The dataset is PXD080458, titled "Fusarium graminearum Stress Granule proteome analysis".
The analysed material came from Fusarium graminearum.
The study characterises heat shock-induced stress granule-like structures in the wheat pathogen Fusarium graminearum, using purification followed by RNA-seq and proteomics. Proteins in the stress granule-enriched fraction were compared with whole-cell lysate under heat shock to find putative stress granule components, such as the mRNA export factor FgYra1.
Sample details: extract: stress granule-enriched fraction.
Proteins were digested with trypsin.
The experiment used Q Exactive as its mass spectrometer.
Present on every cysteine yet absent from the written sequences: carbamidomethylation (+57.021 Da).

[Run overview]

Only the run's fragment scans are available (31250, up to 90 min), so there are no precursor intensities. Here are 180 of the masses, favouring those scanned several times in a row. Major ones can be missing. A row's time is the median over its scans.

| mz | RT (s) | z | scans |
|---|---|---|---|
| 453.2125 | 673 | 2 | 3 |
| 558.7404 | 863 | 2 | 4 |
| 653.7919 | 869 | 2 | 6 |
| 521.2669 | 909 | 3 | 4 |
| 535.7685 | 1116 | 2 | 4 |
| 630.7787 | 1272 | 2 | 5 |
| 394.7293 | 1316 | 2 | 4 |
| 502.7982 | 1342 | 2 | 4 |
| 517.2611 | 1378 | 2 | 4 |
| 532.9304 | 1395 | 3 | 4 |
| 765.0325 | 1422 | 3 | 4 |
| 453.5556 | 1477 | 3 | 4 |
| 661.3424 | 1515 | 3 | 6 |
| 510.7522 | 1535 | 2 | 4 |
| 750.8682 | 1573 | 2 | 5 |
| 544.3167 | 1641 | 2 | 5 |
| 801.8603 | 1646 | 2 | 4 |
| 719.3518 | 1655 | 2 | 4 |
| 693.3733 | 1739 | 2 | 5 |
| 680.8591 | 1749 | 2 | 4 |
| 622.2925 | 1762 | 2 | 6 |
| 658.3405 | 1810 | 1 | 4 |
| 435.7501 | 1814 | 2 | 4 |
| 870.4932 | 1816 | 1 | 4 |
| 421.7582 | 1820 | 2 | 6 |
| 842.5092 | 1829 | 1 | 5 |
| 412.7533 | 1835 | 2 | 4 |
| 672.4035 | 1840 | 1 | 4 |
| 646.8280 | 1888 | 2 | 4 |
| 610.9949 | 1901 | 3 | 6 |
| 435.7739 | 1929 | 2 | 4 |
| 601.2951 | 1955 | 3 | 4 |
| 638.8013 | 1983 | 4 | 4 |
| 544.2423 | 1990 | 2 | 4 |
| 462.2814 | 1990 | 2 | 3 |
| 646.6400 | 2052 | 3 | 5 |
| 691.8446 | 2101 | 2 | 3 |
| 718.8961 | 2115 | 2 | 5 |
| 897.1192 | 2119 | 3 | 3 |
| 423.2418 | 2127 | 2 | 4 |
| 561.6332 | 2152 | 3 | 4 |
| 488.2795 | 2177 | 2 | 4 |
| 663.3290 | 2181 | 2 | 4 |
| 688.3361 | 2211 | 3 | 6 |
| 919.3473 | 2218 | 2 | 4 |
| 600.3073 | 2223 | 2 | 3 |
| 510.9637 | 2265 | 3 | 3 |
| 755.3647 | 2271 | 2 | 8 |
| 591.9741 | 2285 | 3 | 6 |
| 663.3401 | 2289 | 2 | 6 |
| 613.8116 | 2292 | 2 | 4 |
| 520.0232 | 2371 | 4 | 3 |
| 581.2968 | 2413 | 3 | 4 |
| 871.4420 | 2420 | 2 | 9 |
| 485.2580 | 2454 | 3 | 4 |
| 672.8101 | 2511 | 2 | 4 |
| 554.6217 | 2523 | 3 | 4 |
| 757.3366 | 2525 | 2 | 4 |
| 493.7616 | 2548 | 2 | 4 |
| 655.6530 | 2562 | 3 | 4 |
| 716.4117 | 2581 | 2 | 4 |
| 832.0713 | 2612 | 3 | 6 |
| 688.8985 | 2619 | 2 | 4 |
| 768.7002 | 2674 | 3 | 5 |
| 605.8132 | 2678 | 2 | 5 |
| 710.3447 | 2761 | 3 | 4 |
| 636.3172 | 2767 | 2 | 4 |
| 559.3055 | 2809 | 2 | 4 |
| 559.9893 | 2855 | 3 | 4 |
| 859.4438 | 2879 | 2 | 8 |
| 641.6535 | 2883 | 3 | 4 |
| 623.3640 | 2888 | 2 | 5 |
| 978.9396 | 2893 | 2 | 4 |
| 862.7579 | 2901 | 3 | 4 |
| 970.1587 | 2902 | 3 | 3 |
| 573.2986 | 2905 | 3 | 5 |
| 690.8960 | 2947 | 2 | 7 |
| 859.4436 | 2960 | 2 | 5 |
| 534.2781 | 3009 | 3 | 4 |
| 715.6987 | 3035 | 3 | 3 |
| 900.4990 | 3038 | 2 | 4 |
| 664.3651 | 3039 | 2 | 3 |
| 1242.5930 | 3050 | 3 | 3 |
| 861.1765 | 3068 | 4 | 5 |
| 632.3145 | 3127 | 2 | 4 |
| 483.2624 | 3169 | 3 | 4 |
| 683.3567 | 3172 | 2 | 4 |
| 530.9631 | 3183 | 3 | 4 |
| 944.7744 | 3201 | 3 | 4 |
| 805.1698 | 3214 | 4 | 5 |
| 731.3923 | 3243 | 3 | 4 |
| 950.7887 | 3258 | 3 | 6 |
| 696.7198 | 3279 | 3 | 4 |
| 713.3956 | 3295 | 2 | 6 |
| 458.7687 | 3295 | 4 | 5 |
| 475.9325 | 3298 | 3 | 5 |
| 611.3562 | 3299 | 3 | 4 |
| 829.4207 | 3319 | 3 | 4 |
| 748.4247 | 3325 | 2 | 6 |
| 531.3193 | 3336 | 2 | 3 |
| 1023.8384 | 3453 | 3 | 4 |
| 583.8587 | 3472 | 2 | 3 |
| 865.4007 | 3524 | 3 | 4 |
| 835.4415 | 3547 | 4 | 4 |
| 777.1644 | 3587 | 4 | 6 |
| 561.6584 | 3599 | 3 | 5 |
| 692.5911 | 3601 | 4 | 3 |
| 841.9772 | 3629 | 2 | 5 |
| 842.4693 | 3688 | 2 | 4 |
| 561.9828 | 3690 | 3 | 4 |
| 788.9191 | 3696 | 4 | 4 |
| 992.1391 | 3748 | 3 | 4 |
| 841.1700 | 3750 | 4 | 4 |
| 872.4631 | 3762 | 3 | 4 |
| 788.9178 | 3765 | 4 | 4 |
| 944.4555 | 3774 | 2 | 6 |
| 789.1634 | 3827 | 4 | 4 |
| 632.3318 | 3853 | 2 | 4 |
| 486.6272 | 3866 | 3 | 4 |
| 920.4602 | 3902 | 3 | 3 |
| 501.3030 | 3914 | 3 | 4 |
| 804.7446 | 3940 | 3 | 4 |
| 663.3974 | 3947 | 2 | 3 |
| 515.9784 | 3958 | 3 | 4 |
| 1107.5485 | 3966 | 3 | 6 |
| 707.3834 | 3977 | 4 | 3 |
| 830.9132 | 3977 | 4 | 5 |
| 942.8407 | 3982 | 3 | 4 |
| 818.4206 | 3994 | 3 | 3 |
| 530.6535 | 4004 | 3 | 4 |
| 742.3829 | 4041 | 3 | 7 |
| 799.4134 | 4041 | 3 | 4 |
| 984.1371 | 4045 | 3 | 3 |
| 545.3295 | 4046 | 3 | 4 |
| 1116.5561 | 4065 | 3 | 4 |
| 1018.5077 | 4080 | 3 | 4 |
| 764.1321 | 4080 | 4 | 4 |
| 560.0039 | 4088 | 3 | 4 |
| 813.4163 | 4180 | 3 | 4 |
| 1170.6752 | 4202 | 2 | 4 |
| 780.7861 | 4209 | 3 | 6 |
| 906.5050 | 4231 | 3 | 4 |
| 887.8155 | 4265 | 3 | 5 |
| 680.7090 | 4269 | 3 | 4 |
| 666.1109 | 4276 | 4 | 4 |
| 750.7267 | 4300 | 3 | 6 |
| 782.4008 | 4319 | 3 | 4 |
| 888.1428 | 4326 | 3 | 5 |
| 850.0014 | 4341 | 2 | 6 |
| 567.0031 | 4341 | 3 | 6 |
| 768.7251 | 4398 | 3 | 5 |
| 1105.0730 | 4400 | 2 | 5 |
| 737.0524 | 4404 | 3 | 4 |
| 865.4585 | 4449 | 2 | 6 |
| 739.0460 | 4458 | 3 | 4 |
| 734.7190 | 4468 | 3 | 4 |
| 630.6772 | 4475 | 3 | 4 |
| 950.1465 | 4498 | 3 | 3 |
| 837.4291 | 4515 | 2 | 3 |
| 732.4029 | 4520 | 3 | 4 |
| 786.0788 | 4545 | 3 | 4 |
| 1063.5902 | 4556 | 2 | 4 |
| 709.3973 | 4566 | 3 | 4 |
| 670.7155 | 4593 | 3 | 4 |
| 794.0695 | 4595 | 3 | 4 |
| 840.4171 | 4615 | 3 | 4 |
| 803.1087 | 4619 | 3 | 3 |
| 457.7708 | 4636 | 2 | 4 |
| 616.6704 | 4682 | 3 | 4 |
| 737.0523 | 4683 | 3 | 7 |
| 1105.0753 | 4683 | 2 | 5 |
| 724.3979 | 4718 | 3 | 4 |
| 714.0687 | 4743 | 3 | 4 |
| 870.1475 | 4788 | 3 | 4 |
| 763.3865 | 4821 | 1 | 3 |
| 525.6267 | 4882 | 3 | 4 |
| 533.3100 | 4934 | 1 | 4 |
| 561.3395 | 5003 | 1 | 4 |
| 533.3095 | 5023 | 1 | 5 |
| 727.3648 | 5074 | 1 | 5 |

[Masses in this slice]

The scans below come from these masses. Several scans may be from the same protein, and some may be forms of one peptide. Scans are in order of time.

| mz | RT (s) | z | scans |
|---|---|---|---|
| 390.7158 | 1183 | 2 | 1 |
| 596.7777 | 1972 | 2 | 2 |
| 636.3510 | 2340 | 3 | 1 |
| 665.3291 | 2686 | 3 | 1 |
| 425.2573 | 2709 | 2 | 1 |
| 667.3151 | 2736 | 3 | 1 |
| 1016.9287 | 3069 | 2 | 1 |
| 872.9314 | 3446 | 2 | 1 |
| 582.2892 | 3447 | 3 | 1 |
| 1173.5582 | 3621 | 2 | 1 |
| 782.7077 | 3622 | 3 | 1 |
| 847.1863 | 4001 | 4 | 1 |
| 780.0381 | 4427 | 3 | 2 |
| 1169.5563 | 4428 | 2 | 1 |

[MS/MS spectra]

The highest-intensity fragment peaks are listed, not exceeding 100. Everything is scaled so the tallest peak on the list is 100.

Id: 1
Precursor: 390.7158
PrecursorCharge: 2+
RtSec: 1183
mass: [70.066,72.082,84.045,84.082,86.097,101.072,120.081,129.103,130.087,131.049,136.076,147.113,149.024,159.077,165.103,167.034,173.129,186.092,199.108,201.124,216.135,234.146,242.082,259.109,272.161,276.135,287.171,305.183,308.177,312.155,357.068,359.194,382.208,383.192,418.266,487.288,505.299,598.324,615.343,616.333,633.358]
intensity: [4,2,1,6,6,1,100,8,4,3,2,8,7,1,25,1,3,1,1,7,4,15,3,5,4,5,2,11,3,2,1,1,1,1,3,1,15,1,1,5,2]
Marked peaks:
y1: 147.113
y2: 234.146
y3: 305.183
y4: 418.266
y5: 505.299
y6: 633.358
b2: 276.135
y1-H2O: 129.103
y1-NH3: 130.087
y2-H2O: 216.135
y3-H2O: 287.171
y4-NH3 2+: 201.124
y5-H2O: 487.288
y6-H2O: 615.343
y6-NH3: 616.333
y6-H2O 2+: 308.177
b2-NH3: 259.109
precursor-NH3 2+: 382.208
int. AS: 159.077
int. SLA: 272.161
int. SLAS: 359.194
imm(Q-NH3): 84.045
imm(K-NH3): 84.082
imm(L/I): 86.097
imm(Q): 101.072
imm(F): 120.081
Assignment: FQSLASK - 99%
Source protein: Uncharacterized protein (FUG_LOCUS459902, A0A2H3HB87, Gibberella zeae)

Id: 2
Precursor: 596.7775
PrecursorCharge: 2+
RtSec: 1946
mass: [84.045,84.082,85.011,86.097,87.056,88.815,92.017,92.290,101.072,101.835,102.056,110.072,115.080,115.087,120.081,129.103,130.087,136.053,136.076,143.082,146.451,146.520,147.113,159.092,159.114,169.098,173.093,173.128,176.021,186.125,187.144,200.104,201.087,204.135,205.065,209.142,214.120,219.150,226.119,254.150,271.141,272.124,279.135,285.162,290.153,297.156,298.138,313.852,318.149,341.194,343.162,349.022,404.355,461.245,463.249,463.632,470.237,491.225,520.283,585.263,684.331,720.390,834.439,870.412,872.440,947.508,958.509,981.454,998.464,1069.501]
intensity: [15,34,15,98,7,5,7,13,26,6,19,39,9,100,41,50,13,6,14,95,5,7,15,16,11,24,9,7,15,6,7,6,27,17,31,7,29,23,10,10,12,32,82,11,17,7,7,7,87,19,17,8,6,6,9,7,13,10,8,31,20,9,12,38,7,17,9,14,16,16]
Marked peaks: -
Assignment: unknown

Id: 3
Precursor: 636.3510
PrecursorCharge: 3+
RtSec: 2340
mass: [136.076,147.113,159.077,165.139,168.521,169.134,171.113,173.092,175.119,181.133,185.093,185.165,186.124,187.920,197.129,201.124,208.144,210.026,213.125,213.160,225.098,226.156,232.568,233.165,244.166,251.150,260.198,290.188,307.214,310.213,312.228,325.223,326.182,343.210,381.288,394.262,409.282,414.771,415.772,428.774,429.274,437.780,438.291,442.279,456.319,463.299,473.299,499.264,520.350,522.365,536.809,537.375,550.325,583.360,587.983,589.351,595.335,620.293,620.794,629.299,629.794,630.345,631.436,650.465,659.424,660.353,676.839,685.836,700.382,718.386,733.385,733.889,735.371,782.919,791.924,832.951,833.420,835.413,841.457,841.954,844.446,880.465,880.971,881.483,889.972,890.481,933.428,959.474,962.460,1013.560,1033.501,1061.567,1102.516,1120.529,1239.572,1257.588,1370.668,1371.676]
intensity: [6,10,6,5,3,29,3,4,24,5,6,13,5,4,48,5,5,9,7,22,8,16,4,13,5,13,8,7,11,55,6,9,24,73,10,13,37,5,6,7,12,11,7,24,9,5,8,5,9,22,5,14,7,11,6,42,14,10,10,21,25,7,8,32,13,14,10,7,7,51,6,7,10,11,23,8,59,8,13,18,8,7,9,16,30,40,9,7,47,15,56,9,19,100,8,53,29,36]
Marked peaks:
y1: 175.119
y3: 343.210
y4: 442.279
y5: 589.351
y6: 718.386
y7: 833.420
y8: 962.460
y9: 1033.501
y10: 1120.529
y11: 1257.588
y11 2+: 629.299
y12: 1370.668
y12 2+: 685.836
y13 2+: 735.371
y14 2+: 791.924
y15 2+: 841.457
y16 2+: 889.972
b2: 226.156
b3: 325.223
b5: 537.375
b6: 650.465
b7 2+: 394.262
b8 2+: 437.780
b9 2+: 473.299
b11 2+: 595.335
b13 2+: 733.385
b14 2+: 782.919
y3-NH3: 326.182
y4-NH3 2+: 213.125
y6-H2O: 700.382
y10-H2O: 1102.516
y11-H2O: 1239.572
y11-H2O 2+: 620.293
y11-NH3 2+: 620.794
y12-H2O 2+: 676.839
y15-NH3 2+: 832.951
y16-H2O 2+: 880.971
b2-H2O: 208.144
b3-H2O: 307.214
b5-NH3: 520.350
b8-H2O 2+: 428.774
b8-NH3 2+: 429.274
precursor-H2O 3+: 630.345
int. SA: 159.077
int. PV-CO: 169.134
int. VL-CO: 185.165
int. PV: 197.129
int. VL: 213.160
int. HS: 225.098
int. LH: 251.150
int. PVL: 310.213
int. VLV: 312.228
int. PVLV: 409.282
int. PVLVL: 522.365
int. PVLVLH: 659.424
b13 2+ M+1: 733.889
y15 2+ M+1: 841.954
y16 2+ M+1: 890.481
y12 M+1: 1371.676
Assignment: KPVLVLHSAEDEFVPAR - 99%
Source protein: Uncharacterized protein (FUG_LOCUS459902, A0A2H3HB87, Gibberella zeae)

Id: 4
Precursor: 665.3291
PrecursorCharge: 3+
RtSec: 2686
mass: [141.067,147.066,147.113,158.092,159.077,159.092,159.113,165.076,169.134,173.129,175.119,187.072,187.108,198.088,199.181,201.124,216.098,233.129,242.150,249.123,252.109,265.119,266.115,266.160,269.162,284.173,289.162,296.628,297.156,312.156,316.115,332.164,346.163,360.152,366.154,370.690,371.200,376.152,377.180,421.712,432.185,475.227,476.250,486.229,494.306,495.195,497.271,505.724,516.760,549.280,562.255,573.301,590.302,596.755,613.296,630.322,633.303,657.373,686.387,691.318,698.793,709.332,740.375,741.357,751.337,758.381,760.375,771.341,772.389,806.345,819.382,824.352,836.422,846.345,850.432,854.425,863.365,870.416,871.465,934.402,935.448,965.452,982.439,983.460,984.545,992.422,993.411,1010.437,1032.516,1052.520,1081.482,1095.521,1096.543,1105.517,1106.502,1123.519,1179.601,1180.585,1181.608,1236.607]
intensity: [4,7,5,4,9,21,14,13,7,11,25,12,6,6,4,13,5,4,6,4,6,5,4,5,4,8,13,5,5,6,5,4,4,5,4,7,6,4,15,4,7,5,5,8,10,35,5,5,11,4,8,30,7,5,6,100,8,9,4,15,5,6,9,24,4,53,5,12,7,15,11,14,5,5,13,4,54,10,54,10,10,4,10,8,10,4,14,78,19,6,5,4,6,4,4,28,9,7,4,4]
Marked peaks:
y1: 175.119
y3: 377.180
y4: 476.250
y5: 573.301
y6: 630.322
y7: 758.381
y8: 871.465
y9: 984.545
b2: 252.109
b3: 366.154
b4: 495.195
b5 2+: 296.628
b6: 691.318
b6 2+: 346.163
b7: 806.345
b8: 863.365
b8 2+: 432.185
b9: 1010.437
b9 2+: 505.724
b10: 1123.519
b11: 1236.607
y1-NH3: 158.092
y3-NH3: 360.152
y6-NH3: 613.296
y7-H2O: 740.375
y7-NH3: 741.357
y7-H2O 2+: 370.690
b8-NH3: 846.345
b9-H2O: 992.422
b9-NH3: 993.411
b10-H2O: 1105.517
b10-NH3: 1106.502
a9: 982.439
a10: 1095.521
int. VS-CO: 159.113
int. VS: 187.108
int. LQ: 242.150
int. PVD: 312.156
Assignment: HNNEPVDGFILQGPVSDR - 99%
Source protein: Uncharacterized protein (FUG_LOCUS459902, A0A2H3HB87, Gibberella zeae)

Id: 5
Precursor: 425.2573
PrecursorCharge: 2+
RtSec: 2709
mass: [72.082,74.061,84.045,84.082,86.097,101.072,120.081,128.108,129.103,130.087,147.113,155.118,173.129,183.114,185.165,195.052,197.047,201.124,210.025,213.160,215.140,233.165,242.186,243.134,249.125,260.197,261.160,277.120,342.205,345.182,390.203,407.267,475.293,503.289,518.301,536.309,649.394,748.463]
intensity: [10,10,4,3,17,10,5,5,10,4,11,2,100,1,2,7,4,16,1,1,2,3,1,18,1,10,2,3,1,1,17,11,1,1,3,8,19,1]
Marked peaks:
y1: 147.113
y2: 260.197
y3: 407.267
y4: 536.309
y5: 649.394
y6: 748.463
b2: 201.124
y1-H2O: 129.103
y1-NH3: 130.087
y2-H2O: 242.186
y4-H2O: 518.301
b2-H2O: 183.114
a1: 74.061
a2: 173.129
int. VI-CO: 185.165
int. VI: 213.160
int. IE-CO: 215.140
int. FL-CO: 233.165
int. IE: 243.134
int. EF-CO: 249.125
int. FL: 261.160
int. EF: 277.120
int. VIE: 342.205
int. IEF: 390.203
int. IEFL: 503.289
imm(V): 72.082
imm(E-H2O): 84.045
imm(K-NH3): 84.082
imm(L/I): 86.097
imm(F): 120.081
Assignment: TVIEFLK - 99%
Source protein: Uncharacterized protein (FUG_LOCUS459902, A0A2H3HB87, Gibberella zeae)

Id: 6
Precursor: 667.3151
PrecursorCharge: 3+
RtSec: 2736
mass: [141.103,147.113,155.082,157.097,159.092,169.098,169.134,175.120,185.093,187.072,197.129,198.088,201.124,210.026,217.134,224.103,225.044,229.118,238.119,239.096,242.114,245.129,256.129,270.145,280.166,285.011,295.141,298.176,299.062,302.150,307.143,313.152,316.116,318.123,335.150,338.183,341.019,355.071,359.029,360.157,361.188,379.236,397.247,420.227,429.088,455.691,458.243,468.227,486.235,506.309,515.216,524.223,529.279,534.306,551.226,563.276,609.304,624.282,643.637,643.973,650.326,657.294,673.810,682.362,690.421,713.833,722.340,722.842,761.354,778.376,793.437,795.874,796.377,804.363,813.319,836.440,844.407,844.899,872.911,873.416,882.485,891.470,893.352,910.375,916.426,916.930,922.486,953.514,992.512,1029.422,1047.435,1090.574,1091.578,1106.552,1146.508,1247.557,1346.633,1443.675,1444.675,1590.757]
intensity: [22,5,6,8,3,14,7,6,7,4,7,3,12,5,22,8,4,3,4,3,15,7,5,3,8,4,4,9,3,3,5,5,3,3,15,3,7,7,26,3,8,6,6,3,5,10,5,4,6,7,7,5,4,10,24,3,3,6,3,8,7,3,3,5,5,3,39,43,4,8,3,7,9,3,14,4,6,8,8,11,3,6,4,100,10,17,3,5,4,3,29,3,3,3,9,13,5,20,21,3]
Marked peaks:
y1: 175.120
y2: 335.150
y4: 551.226
y6: 813.319
y7: 910.375
y7 2+: 455.691
y8: 1047.435
y8 2+: 524.223
y9: 1146.508
y10: 1247.557
y10 2+: 624.282
y11: 1346.633
y11 2+: 673.810
y12: 1443.675
y12 2+: 722.340
y13: 1590.757
y13 2+: 795.874
y14 2+: 844.407
y15 2+: 872.911
y16 2+: 916.426
y17 3+: 643.637
b2: 169.098
b3: 256.129
b4: 313.152
b10: 953.514
b11: 1090.574
y2-NH3: 318.123
y7-NH3: 893.352
y8-H2O: 1029.422
y8-H2O 2+: 515.216
y12-NH3 2+: 713.833
b3-H2O: 238.119
b4-H2O: 295.141
b9-H2O: 836.440
a2: 141.103
int. GP: 155.082
int. PS-CO: 157.097
int. PV-CO: 169.134
int. PS: 185.093
int. PV: 197.129
int. VT: 201.124
int. PF-CO: 217.134
int. PSG-H2O: 224.103
int. PSG: 242.114
int. PF: 245.129
int. PVT-H2O: 280.166
int. PVT: 298.176
int. GPF: 302.150
int. TVH: 338.183
int. PFD: 360.157
int. PVTV: 397.247
int. PSGPF: 486.235
int. PVTVH: 534.306
y12 2+ M+1: 722.842
y13 2+ M+1: 796.377
y15 2+ M+1: 873.416
y16 2+ M+1: 916.930
b11 M+1: 1091.578
y12 M+1: 1444.675
Assignment: APSGPFPVTVHPFDSECR - 99%
Source protein: Uncharacterized protein (FUG_LOCUS459902, A0A2H3HB87, Gibberella zeae)

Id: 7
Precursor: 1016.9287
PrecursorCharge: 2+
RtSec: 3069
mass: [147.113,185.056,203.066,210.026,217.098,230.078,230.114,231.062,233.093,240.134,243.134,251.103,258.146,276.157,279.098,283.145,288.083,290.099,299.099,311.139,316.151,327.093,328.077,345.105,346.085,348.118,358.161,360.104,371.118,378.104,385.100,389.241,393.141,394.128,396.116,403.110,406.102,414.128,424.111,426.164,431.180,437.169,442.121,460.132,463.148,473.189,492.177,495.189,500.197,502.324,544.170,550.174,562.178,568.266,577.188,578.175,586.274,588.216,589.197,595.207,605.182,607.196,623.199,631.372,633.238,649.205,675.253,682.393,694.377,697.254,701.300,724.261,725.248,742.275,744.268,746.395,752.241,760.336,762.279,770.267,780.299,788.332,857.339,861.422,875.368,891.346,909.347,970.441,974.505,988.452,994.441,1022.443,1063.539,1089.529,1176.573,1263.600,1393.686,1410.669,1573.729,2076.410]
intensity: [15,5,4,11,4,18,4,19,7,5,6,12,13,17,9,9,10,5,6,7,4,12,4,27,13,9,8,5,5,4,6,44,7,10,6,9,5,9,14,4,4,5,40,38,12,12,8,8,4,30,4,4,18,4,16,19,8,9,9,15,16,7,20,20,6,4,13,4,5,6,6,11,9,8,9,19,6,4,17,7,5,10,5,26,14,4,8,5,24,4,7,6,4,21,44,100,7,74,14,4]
Marked peaks:
y1: 147.113
y2: 276.157
y3: 389.241
y4: 502.324
y5: 631.372
y6: 746.395
y7: 861.422
y8: 974.505
y9: 1089.529
y10: 1176.573
y11: 1263.600
y12: 1410.669
y13: 1573.729
b3: 230.078
b4: 345.105
b5: 460.132
b6: 623.199
b7: 770.267
y2-H2O: 258.146
b4-H2O: 327.093
b5-H2O: 442.121
b6-H2O: 605.182
a7: 742.275
int. SD-H2O: 185.056
int. SD: 203.066
int. DD: 231.062
int. EI: 243.134
int. DY-CO: 251.103
int. DY: 279.098
int. YF-CO: 283.145
int. GDD: 288.083
int. SSD: 290.099
int. YF: 311.139
int. SDL: 316.151
int. DEI: 358.161
int. DDE: 360.104
int. DDY: 394.128
int. GDDD: 403.110
int. DYF: 426.164
int. SDLD: 431.180
int. FSSD: 437.169
int. LDDE: 473.189
Assignment: GGDDDYFSSDLDDEILEK - 99%
Source protein: Uncharacterized protein (FUG_LOCUS459902, A0A2H3HB87, Gibberella zeae)

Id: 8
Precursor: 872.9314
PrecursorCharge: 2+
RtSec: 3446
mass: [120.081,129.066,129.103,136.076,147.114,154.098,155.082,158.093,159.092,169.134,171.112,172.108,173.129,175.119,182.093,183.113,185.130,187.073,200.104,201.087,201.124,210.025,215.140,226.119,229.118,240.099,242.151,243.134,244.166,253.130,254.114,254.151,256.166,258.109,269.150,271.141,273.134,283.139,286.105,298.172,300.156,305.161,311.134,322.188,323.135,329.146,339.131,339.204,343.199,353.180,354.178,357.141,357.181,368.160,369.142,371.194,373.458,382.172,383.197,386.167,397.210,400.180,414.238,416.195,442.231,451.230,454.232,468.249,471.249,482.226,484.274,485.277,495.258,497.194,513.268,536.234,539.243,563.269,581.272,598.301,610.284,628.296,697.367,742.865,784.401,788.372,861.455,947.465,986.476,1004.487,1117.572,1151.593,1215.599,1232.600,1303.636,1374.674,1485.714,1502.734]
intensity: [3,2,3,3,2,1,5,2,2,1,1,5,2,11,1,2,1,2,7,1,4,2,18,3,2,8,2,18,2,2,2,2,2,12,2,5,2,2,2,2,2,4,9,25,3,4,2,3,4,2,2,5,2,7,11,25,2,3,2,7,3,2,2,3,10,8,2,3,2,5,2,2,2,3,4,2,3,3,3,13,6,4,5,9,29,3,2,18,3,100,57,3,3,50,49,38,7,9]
Marked peaks:
y1: 175.119
y2: 322.188
y3: 451.230
y4: 598.301
y5: 697.367
y6: 784.401
y7: 947.465
y8: 1004.487
y9: 1117.572
y10: 1232.600
y11: 1303.636
y12: 1374.674
y13: 1502.734
b2: 243.134
b3: 371.194
b4: 442.231
b5: 513.268
b6: 628.296
y1-NH3: 158.093
y2-NH3: 305.161
y4-NH3: 581.272
y8-H2O: 986.476
y13-NH3: 1485.714
y13-H2O 2+: 742.865
b3-H2O: 353.180
b5-H2O: 495.258
b6-H2O: 610.284
a2: 215.140
a3: 343.199
a4: 414.238
a5: 485.277
int. LG: 171.112
int. QA-CO: 172.108
int. AD: 187.073
int. QA: 200.104
int. DL-CO: 201.124
int. DL: 229.118
int. EQ-H2O: 240.099
int. EQ: 258.109
int. QAA: 271.141
int. ADL: 300.156
int. EQA-H2O: 311.134
int. EQA: 329.146
int. ADLG: 357.181
int. QAAD: 386.167
imm(F): 120.081
imm(Y): 136.076
Assignment: LEQAADLGYSVFEFR - 99%
Source protein: Uncharacterized protein (FUG_LOCUS459902, A0A2H3HB87, Gibberella zeae)

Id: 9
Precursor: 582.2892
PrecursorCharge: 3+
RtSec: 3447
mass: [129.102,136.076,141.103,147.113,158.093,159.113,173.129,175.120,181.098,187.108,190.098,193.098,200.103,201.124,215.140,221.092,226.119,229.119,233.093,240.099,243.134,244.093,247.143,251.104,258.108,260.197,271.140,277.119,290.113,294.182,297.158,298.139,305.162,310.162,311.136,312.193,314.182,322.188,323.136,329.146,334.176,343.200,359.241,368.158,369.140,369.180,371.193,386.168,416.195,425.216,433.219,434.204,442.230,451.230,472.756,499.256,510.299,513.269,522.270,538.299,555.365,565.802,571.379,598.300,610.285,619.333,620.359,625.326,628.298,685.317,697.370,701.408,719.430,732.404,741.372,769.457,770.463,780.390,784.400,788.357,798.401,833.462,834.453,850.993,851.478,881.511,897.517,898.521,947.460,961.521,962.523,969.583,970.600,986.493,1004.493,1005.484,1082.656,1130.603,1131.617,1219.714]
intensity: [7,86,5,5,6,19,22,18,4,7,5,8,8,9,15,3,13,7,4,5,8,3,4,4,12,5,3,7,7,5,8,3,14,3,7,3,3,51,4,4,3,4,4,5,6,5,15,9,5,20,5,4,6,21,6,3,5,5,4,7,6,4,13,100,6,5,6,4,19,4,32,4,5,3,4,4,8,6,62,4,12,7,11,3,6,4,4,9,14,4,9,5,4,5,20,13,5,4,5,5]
Same neutral mass as scan 8, at another charge and at about the same time. The peaks in common include that scan's y1, y2, y3, y4, y5, y6, y7 and y8.
Marked peaks:
y1: 175.120
y2: 322.188
y3: 451.230
y3 2+: 226.119
y4: 598.300
y5: 697.370
y6: 784.400
y7: 947.460
y8: 1004.493
b2: 243.134
b3: 371.193
b4: 442.230
b5: 513.269
b6: 628.298
b7: 741.372
b8: 798.401
y1-NH3: 158.093
y2-NH3: 305.162
y3-H2O: 433.219
y3-NH3: 434.204
b6-H2O: 610.285
b8-H2O: 780.390
a2: 215.140
a3: 343.200
int. SV-CO: 159.113
int. SV: 187.108
int. GY-CO: 193.098
int. QA: 200.103
int. DL-CO: 201.124
int. GY: 221.092
int. DL: 229.119
int. YS-H2O: 233.093
int. EQ-H2O: 240.099
int. VF: 247.143
int. YS: 251.104
int. EQ: 258.108
int. QAA: 271.140
int. FE: 277.119
int. EQA-H2O: 311.136
int. EQA: 329.146
int. LGY: 334.176
int. QAAD: 386.168
imm(Y): 136.076
Assignment: LEQAADLGYSVFEFR - 99%
Source protein: Uncharacterized protein (FUG_LOCUS459902, A0A2H3HB87, Gibberella zeae)

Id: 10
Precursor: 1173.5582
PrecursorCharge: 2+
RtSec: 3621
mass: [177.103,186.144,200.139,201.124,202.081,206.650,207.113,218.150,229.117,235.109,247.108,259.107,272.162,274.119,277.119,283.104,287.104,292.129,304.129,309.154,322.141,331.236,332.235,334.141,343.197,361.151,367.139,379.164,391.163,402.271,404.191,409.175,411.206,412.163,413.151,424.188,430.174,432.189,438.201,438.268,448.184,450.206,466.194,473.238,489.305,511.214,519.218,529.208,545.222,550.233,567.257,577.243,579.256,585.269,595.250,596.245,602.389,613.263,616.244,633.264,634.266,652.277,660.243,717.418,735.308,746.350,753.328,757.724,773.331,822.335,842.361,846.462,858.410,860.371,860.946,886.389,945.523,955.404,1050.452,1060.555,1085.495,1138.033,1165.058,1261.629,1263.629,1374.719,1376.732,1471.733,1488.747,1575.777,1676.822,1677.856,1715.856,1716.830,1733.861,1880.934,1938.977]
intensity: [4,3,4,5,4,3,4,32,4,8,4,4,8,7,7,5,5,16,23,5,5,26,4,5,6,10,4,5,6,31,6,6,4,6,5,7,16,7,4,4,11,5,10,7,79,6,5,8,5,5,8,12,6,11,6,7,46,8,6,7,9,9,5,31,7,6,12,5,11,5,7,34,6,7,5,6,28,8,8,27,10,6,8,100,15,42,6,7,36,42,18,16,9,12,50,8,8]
Marked peaks:
y2: 218.150
y3: 331.236
y4: 402.271
y5: 489.305
y6: 602.389
y7: 717.418
y8: 846.462
y9: 945.523
y10: 1060.555
y12: 1261.629
y13: 1374.719
y14: 1488.747
y15: 1575.777
y16: 1676.822
y17: 1733.861
y18: 1880.934
b3: 322.141
b4: 409.175
b5: 466.194
b6: 613.263
b11: 1085.495
y2-H2O: 200.139
y2-NH3: 201.124
y14-NH3: 1471.733
y17-H2O: 1715.856
y17-NH3: 1716.830
b3-H2O: 304.129
b4-H2O: 391.163
b5-H2O: 448.184
b6-H2O: 595.250
b7-H2O: 652.277
b8-H2O: 753.328
a5: 438.201
a6: 585.269
precursor-NH3 2+: 1165.058
int. SN: 202.081
int. SF-CO: 207.113
int. VE: 229.117
int. SF: 235.109
int. ISA: 272.162
int. FSG-H2O: 274.119
int. FSG: 292.129
int. SALA: 343.197
int. SFSG: 379.164
Assignment: SSFSGFGTSNLSNDVEDISALAK - 99%
Source protein: Uncharacterized protein (FUG_LOCUS459902, A0A2H3HB87, Gibberella zeae)

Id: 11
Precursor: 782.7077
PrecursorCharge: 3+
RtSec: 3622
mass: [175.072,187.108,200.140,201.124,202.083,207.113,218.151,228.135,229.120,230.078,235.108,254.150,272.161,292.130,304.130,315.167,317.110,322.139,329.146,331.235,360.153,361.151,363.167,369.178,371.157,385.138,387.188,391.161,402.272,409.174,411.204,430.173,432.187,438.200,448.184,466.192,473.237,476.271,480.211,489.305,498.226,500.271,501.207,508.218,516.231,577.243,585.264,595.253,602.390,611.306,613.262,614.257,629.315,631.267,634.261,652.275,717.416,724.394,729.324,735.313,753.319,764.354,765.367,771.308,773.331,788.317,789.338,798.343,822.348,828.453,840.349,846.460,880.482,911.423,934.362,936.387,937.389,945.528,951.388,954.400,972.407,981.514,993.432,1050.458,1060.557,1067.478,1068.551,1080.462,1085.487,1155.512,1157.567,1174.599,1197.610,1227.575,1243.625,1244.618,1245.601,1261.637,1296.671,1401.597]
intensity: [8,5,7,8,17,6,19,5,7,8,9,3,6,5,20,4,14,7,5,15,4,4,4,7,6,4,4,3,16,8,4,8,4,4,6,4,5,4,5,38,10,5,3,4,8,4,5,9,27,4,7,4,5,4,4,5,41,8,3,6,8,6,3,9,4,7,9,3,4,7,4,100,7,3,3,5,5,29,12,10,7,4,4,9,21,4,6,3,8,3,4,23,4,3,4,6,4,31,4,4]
The same neutral mass as scan 10, at another charge and at about the same time. The peaks in common include scan 10's y4, y5, y6, y7, y8, y9, y10 and y12.
Marked peaks:
y2: 218.151
y3: 331.235
y4: 402.272
y5: 489.305
y6: 602.390
y7: 717.416
y8: 846.460
y9: 945.528
y10: 1060.557
y11: 1174.599
y12: 1261.637
b2: 175.072
b3: 322.139
b4: 409.174
b5: 466.192
b6: 613.262
b10: 972.407
b11: 1085.487
b14: 1401.597
y2-H2O: 200.140
y2-NH3: 201.124
y8-H2O: 828.453
y11-NH3: 1157.567
y12-H2O: 1243.625
b3-H2O: 304.130
b4-H2O: 391.161
b5-H2O: 448.184
b6-H2O: 595.253
b7-H2O: 652.275
b8-H2O: 753.319
b9-H2O: 840.349
b10-H2O: 954.400
b11-H2O: 1067.478
a5: 438.200
int. SN: 202.083
int. SF-CO: 207.113
int. NL: 228.135
int. VE: 229.120
int. ND: 230.078
int. SF: 235.108
int. ISA-H2O: 254.150
int. ISA: 272.161
int. FSG: 292.130
int. SNL: 315.167
int. SND: 317.110
int. NDV: 329.146
int. GTSN: 360.153
int. GFGT: 363.167
int. DISA: 387.188
y12-H2O M+1: 1244.618
Assignment: SSFSGFGTSNLSNDVEDISALAK - 99%
Source protein: Uncharacterized protein (FUG_LOCUS459902, A0A2H3HB87, Gibberella zeae)

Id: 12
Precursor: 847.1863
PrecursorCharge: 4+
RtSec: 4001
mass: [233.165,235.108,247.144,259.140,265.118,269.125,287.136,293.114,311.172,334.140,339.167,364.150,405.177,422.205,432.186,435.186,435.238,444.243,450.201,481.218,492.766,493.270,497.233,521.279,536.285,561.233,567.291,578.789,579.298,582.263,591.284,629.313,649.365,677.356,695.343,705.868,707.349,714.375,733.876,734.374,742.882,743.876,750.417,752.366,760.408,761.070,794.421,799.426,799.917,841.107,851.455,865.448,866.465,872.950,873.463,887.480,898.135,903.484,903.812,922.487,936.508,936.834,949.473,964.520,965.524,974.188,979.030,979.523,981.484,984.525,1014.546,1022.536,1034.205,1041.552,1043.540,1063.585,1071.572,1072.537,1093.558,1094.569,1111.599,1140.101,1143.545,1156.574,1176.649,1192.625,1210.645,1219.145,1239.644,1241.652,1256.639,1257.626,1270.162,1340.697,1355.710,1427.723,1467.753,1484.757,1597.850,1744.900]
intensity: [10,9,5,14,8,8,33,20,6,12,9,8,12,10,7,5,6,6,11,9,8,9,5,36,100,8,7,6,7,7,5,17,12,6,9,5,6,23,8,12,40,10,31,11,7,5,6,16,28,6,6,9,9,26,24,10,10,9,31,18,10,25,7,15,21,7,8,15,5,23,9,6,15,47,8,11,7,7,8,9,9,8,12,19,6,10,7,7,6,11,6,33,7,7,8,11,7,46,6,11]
Marked peaks:
y4: 536.285
y5: 649.365
y6: 750.417
y7: 887.480
y7 2+: 444.243
y8: 984.525
y8 2+: 492.766
y9: 1041.552
y9 2+: 521.279
y10: 1156.574
y10 2+: 578.789
y11: 1257.626
y11 2+: 629.313
y13: 1427.723
y13 2+: 714.375
y14: 1484.757
y14 2+: 742.882
y15: 1597.850
y15 2+: 799.426
y16: 1744.900
y16 2+: 872.950
y17 2+: 922.487
y18 2+: 979.030
y19 2+: 1014.546
y20 2+: 1071.572
y21 2+: 1140.101
y21 3+: 760.408
y23 2+: 1219.145
y26 3+: 903.484
y27 3+: 936.508
y28 3+: 979.523
b4: 287.136
b5: 450.201
b10: 949.473
y2-NH3: 259.140
y3-NH3: 422.205
y7-H2O 2+: 435.238
y12-NH3 2+: 677.356
y13-NH3 2+: 705.868
y14-H2O 2+: 733.876
y14-NH3 2+: 734.374
y23-NH3 2+: 1210.645
b4-H2O: 269.125
b5-H2O: 432.186
b6-H2O: 561.233
int. AY: 235.108
int. VF: 247.144
int. YT: 265.118
int. YE: 293.114
int. AYE: 364.150
int. AAYE: 435.186
y8 2+ M+1: 493.270
y27 3+ M+1: 936.834
Assignment: GSAAYEVGLTSAHNAIVFIGGLTDGPHTIPYTR - 99%
Source protein: Uncharacterized protein (FUG_LOCUS459902, A0A2H3HB87, Gibberella zeae)

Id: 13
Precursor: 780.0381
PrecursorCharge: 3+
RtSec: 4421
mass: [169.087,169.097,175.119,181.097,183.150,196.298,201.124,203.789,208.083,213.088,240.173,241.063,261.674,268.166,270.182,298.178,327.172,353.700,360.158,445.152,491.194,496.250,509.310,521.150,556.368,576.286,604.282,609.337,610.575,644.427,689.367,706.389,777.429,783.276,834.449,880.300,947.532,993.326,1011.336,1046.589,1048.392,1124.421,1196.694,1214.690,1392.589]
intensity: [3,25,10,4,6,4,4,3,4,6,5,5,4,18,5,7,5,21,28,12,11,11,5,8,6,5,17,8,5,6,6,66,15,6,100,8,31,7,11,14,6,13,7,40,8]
Marked peaks:
y1: 175.119
y4: 496.250
y5: 609.337
y6: 706.389
y6 2+: 353.700
y7: 777.429
y8: 834.449
y9: 947.532
y12: 1214.690
b5: 521.150
b8: 880.300
b9: 1011.336
b10: 1124.421
y6-NH3: 689.367
b9-H2O: 993.326
int. PA: 169.097
int. IS: 201.124
int. PAV: 268.166
int. VLG: 270.182
int. PIS: 298.178
int. PFD: 360.158
int. MPFD: 491.194
int. PAVLGA: 509.310
int. PFDMI: 604.282
Assignment: GGDCMPFDMIPAVLGAPISAYR - 99%
Source protein: Uncharacterized protein (FUG_LOCUS459902, A0A2H3HB87, Gibberella zeae)

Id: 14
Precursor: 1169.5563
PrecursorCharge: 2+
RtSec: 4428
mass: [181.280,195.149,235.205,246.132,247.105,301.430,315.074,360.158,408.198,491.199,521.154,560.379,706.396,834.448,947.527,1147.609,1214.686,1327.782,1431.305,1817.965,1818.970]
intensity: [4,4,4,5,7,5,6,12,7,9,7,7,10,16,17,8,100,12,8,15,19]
Same neutral mass as scan 13, at another charge and at about the same time. The peaks in common include that scan's b5, y6, y8, y9 and y12.
Marked peaks:
y6: 706.396
y8: 834.448
y9: 947.527
y12: 1214.686
y13: 1327.782
y17: 1817.965
b5: 521.154
int. PFD: 360.158
int. MPFD: 491.199
y17 M+1: 1818.970
Assignment: GGDCMPFDMIPAVLGAPISAYR - 90%
Source protein: Uncharacterized protein (FUG_LOCUS459902, A0A2H3HB87, Gibberella zeae)

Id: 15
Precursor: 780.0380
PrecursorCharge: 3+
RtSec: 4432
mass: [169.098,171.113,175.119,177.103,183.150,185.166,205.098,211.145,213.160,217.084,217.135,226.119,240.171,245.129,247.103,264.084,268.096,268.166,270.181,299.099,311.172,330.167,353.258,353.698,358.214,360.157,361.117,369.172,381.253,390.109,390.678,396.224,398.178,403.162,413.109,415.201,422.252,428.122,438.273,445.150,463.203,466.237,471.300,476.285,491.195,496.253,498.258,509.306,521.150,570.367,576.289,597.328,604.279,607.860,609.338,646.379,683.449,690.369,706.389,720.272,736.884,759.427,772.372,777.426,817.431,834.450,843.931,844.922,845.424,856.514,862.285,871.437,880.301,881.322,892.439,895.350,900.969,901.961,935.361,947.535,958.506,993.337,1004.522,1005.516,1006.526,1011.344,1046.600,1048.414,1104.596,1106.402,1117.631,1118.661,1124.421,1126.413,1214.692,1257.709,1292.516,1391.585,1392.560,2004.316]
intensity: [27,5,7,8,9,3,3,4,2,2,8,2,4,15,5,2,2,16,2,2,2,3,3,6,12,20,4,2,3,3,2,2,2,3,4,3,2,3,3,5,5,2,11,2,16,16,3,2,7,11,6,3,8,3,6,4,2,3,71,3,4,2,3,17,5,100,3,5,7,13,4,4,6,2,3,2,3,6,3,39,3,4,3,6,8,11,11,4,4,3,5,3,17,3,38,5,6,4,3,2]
The same precursor as scan 13 and at about the same time. Shared peaks include that scan's y4, y5, y6, y6 2+, y7, y8, y9 and y12.
Marked peaks:
y1: 175.119
y4: 496.253
y5: 609.338
y6: 706.389
y6 2+: 353.698
y7: 777.426
y8: 834.450
y9: 947.535
y10: 1046.600
y11: 1117.631
y12: 1214.692
b4: 390.109
b5: 521.150
b8: 880.301
b9: 1011.344
b10: 1124.421
b12: 1292.516
b13: 1391.585
y8-NH3: 817.431
y17-NH3 2+: 900.969
b8-H2O: 862.285
b9-H2O: 993.337
b10-H2O: 1106.402
int. PA: 169.098
int. AV: 171.113
int. IP-CO: 183.150
int. VL-CO: 185.166
int. IP: 211.145
int. VL: 213.160
int. PF-CO: 217.135
int. GAP: 226.119
int. PF: 245.129
int. PAV: 268.166
int. VLG: 270.181
int. PFD: 360.157
int. IPAV: 381.253
int. PAVLG: 438.273
int. MPFD: 491.195
int. PAVLGA: 509.306
int. PFDMI: 604.279
Assignment: GGDCMPFDMIPAVLGAPISAYR - 99%
Source protein: Uncharacterized protein (FUG_LOCUS459902, A0A2H3HB87, Gibberella zeae)

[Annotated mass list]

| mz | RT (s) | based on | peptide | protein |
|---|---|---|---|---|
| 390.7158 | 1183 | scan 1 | FQSLASK | Uncharacterized protein (A0A2H3HB87) |
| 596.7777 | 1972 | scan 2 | not assigned | - |
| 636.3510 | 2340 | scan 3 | KPVLVLHSAEDEFVPAR | Uncharacterized protein (A0A2H3HB87) |
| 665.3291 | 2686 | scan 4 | HNNEPVDGFILQGPVSDR | Uncharacterized protein (A0A2H3HB87) |
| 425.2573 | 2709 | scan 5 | TVIEFLK | Uncharacterized protein (A0A2H3HB87) |
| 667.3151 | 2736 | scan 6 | APSGPFPVTVHPFDSECR | Uncharacterized protein (A0A2H3HB87) |
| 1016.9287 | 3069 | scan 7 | GGDDDYFSSDLDDEILEK | Uncharacterized protein (A0A2H3HB87) |
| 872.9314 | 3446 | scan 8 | LEQAADLGYSVFEFR | Uncharacterized protein (A0A2H3HB87) |
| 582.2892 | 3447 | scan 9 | LEQAADLGYSVFEFR | Uncharacterized protein (A0A2H3HB87) |
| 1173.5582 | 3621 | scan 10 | SSFSGFGTSNLSNDVEDISALAK | Uncharacterized protein (A0A2H3HB87) |
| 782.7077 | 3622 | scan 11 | SSFSGFGTSNLSNDVEDISALAK | Uncharacterized protein (A0A2H3HB87) |
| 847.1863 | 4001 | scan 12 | GSAAYEVGLTSAHNAIVFIGGLTDGPHTIPYTR | Uncharacterized protein (A0A2H3HB87) |
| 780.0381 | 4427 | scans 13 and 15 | GGDCMPFDMIPAVLGAPISAYR | Uncharacterized protein (A0A2H3HB87) |
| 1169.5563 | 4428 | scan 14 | GGDCMPFDMIPAVLGAPISAYR | Uncharacterized protein (A0A2H3HB87) |

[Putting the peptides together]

- Scans 1, 3, 4, 5, 6, 7, 8, 9, 10, 11, 12, 13, 14 and 15: 10 peptides of Uncharacterized protein (FUG_LOCUS459902, A0A2H3HB87, Gibberella zeae). These scans cover residues 2-52, 58-72, 75-97, 128-145, 171-217, 224-240 and 284-290 of its 292 residues.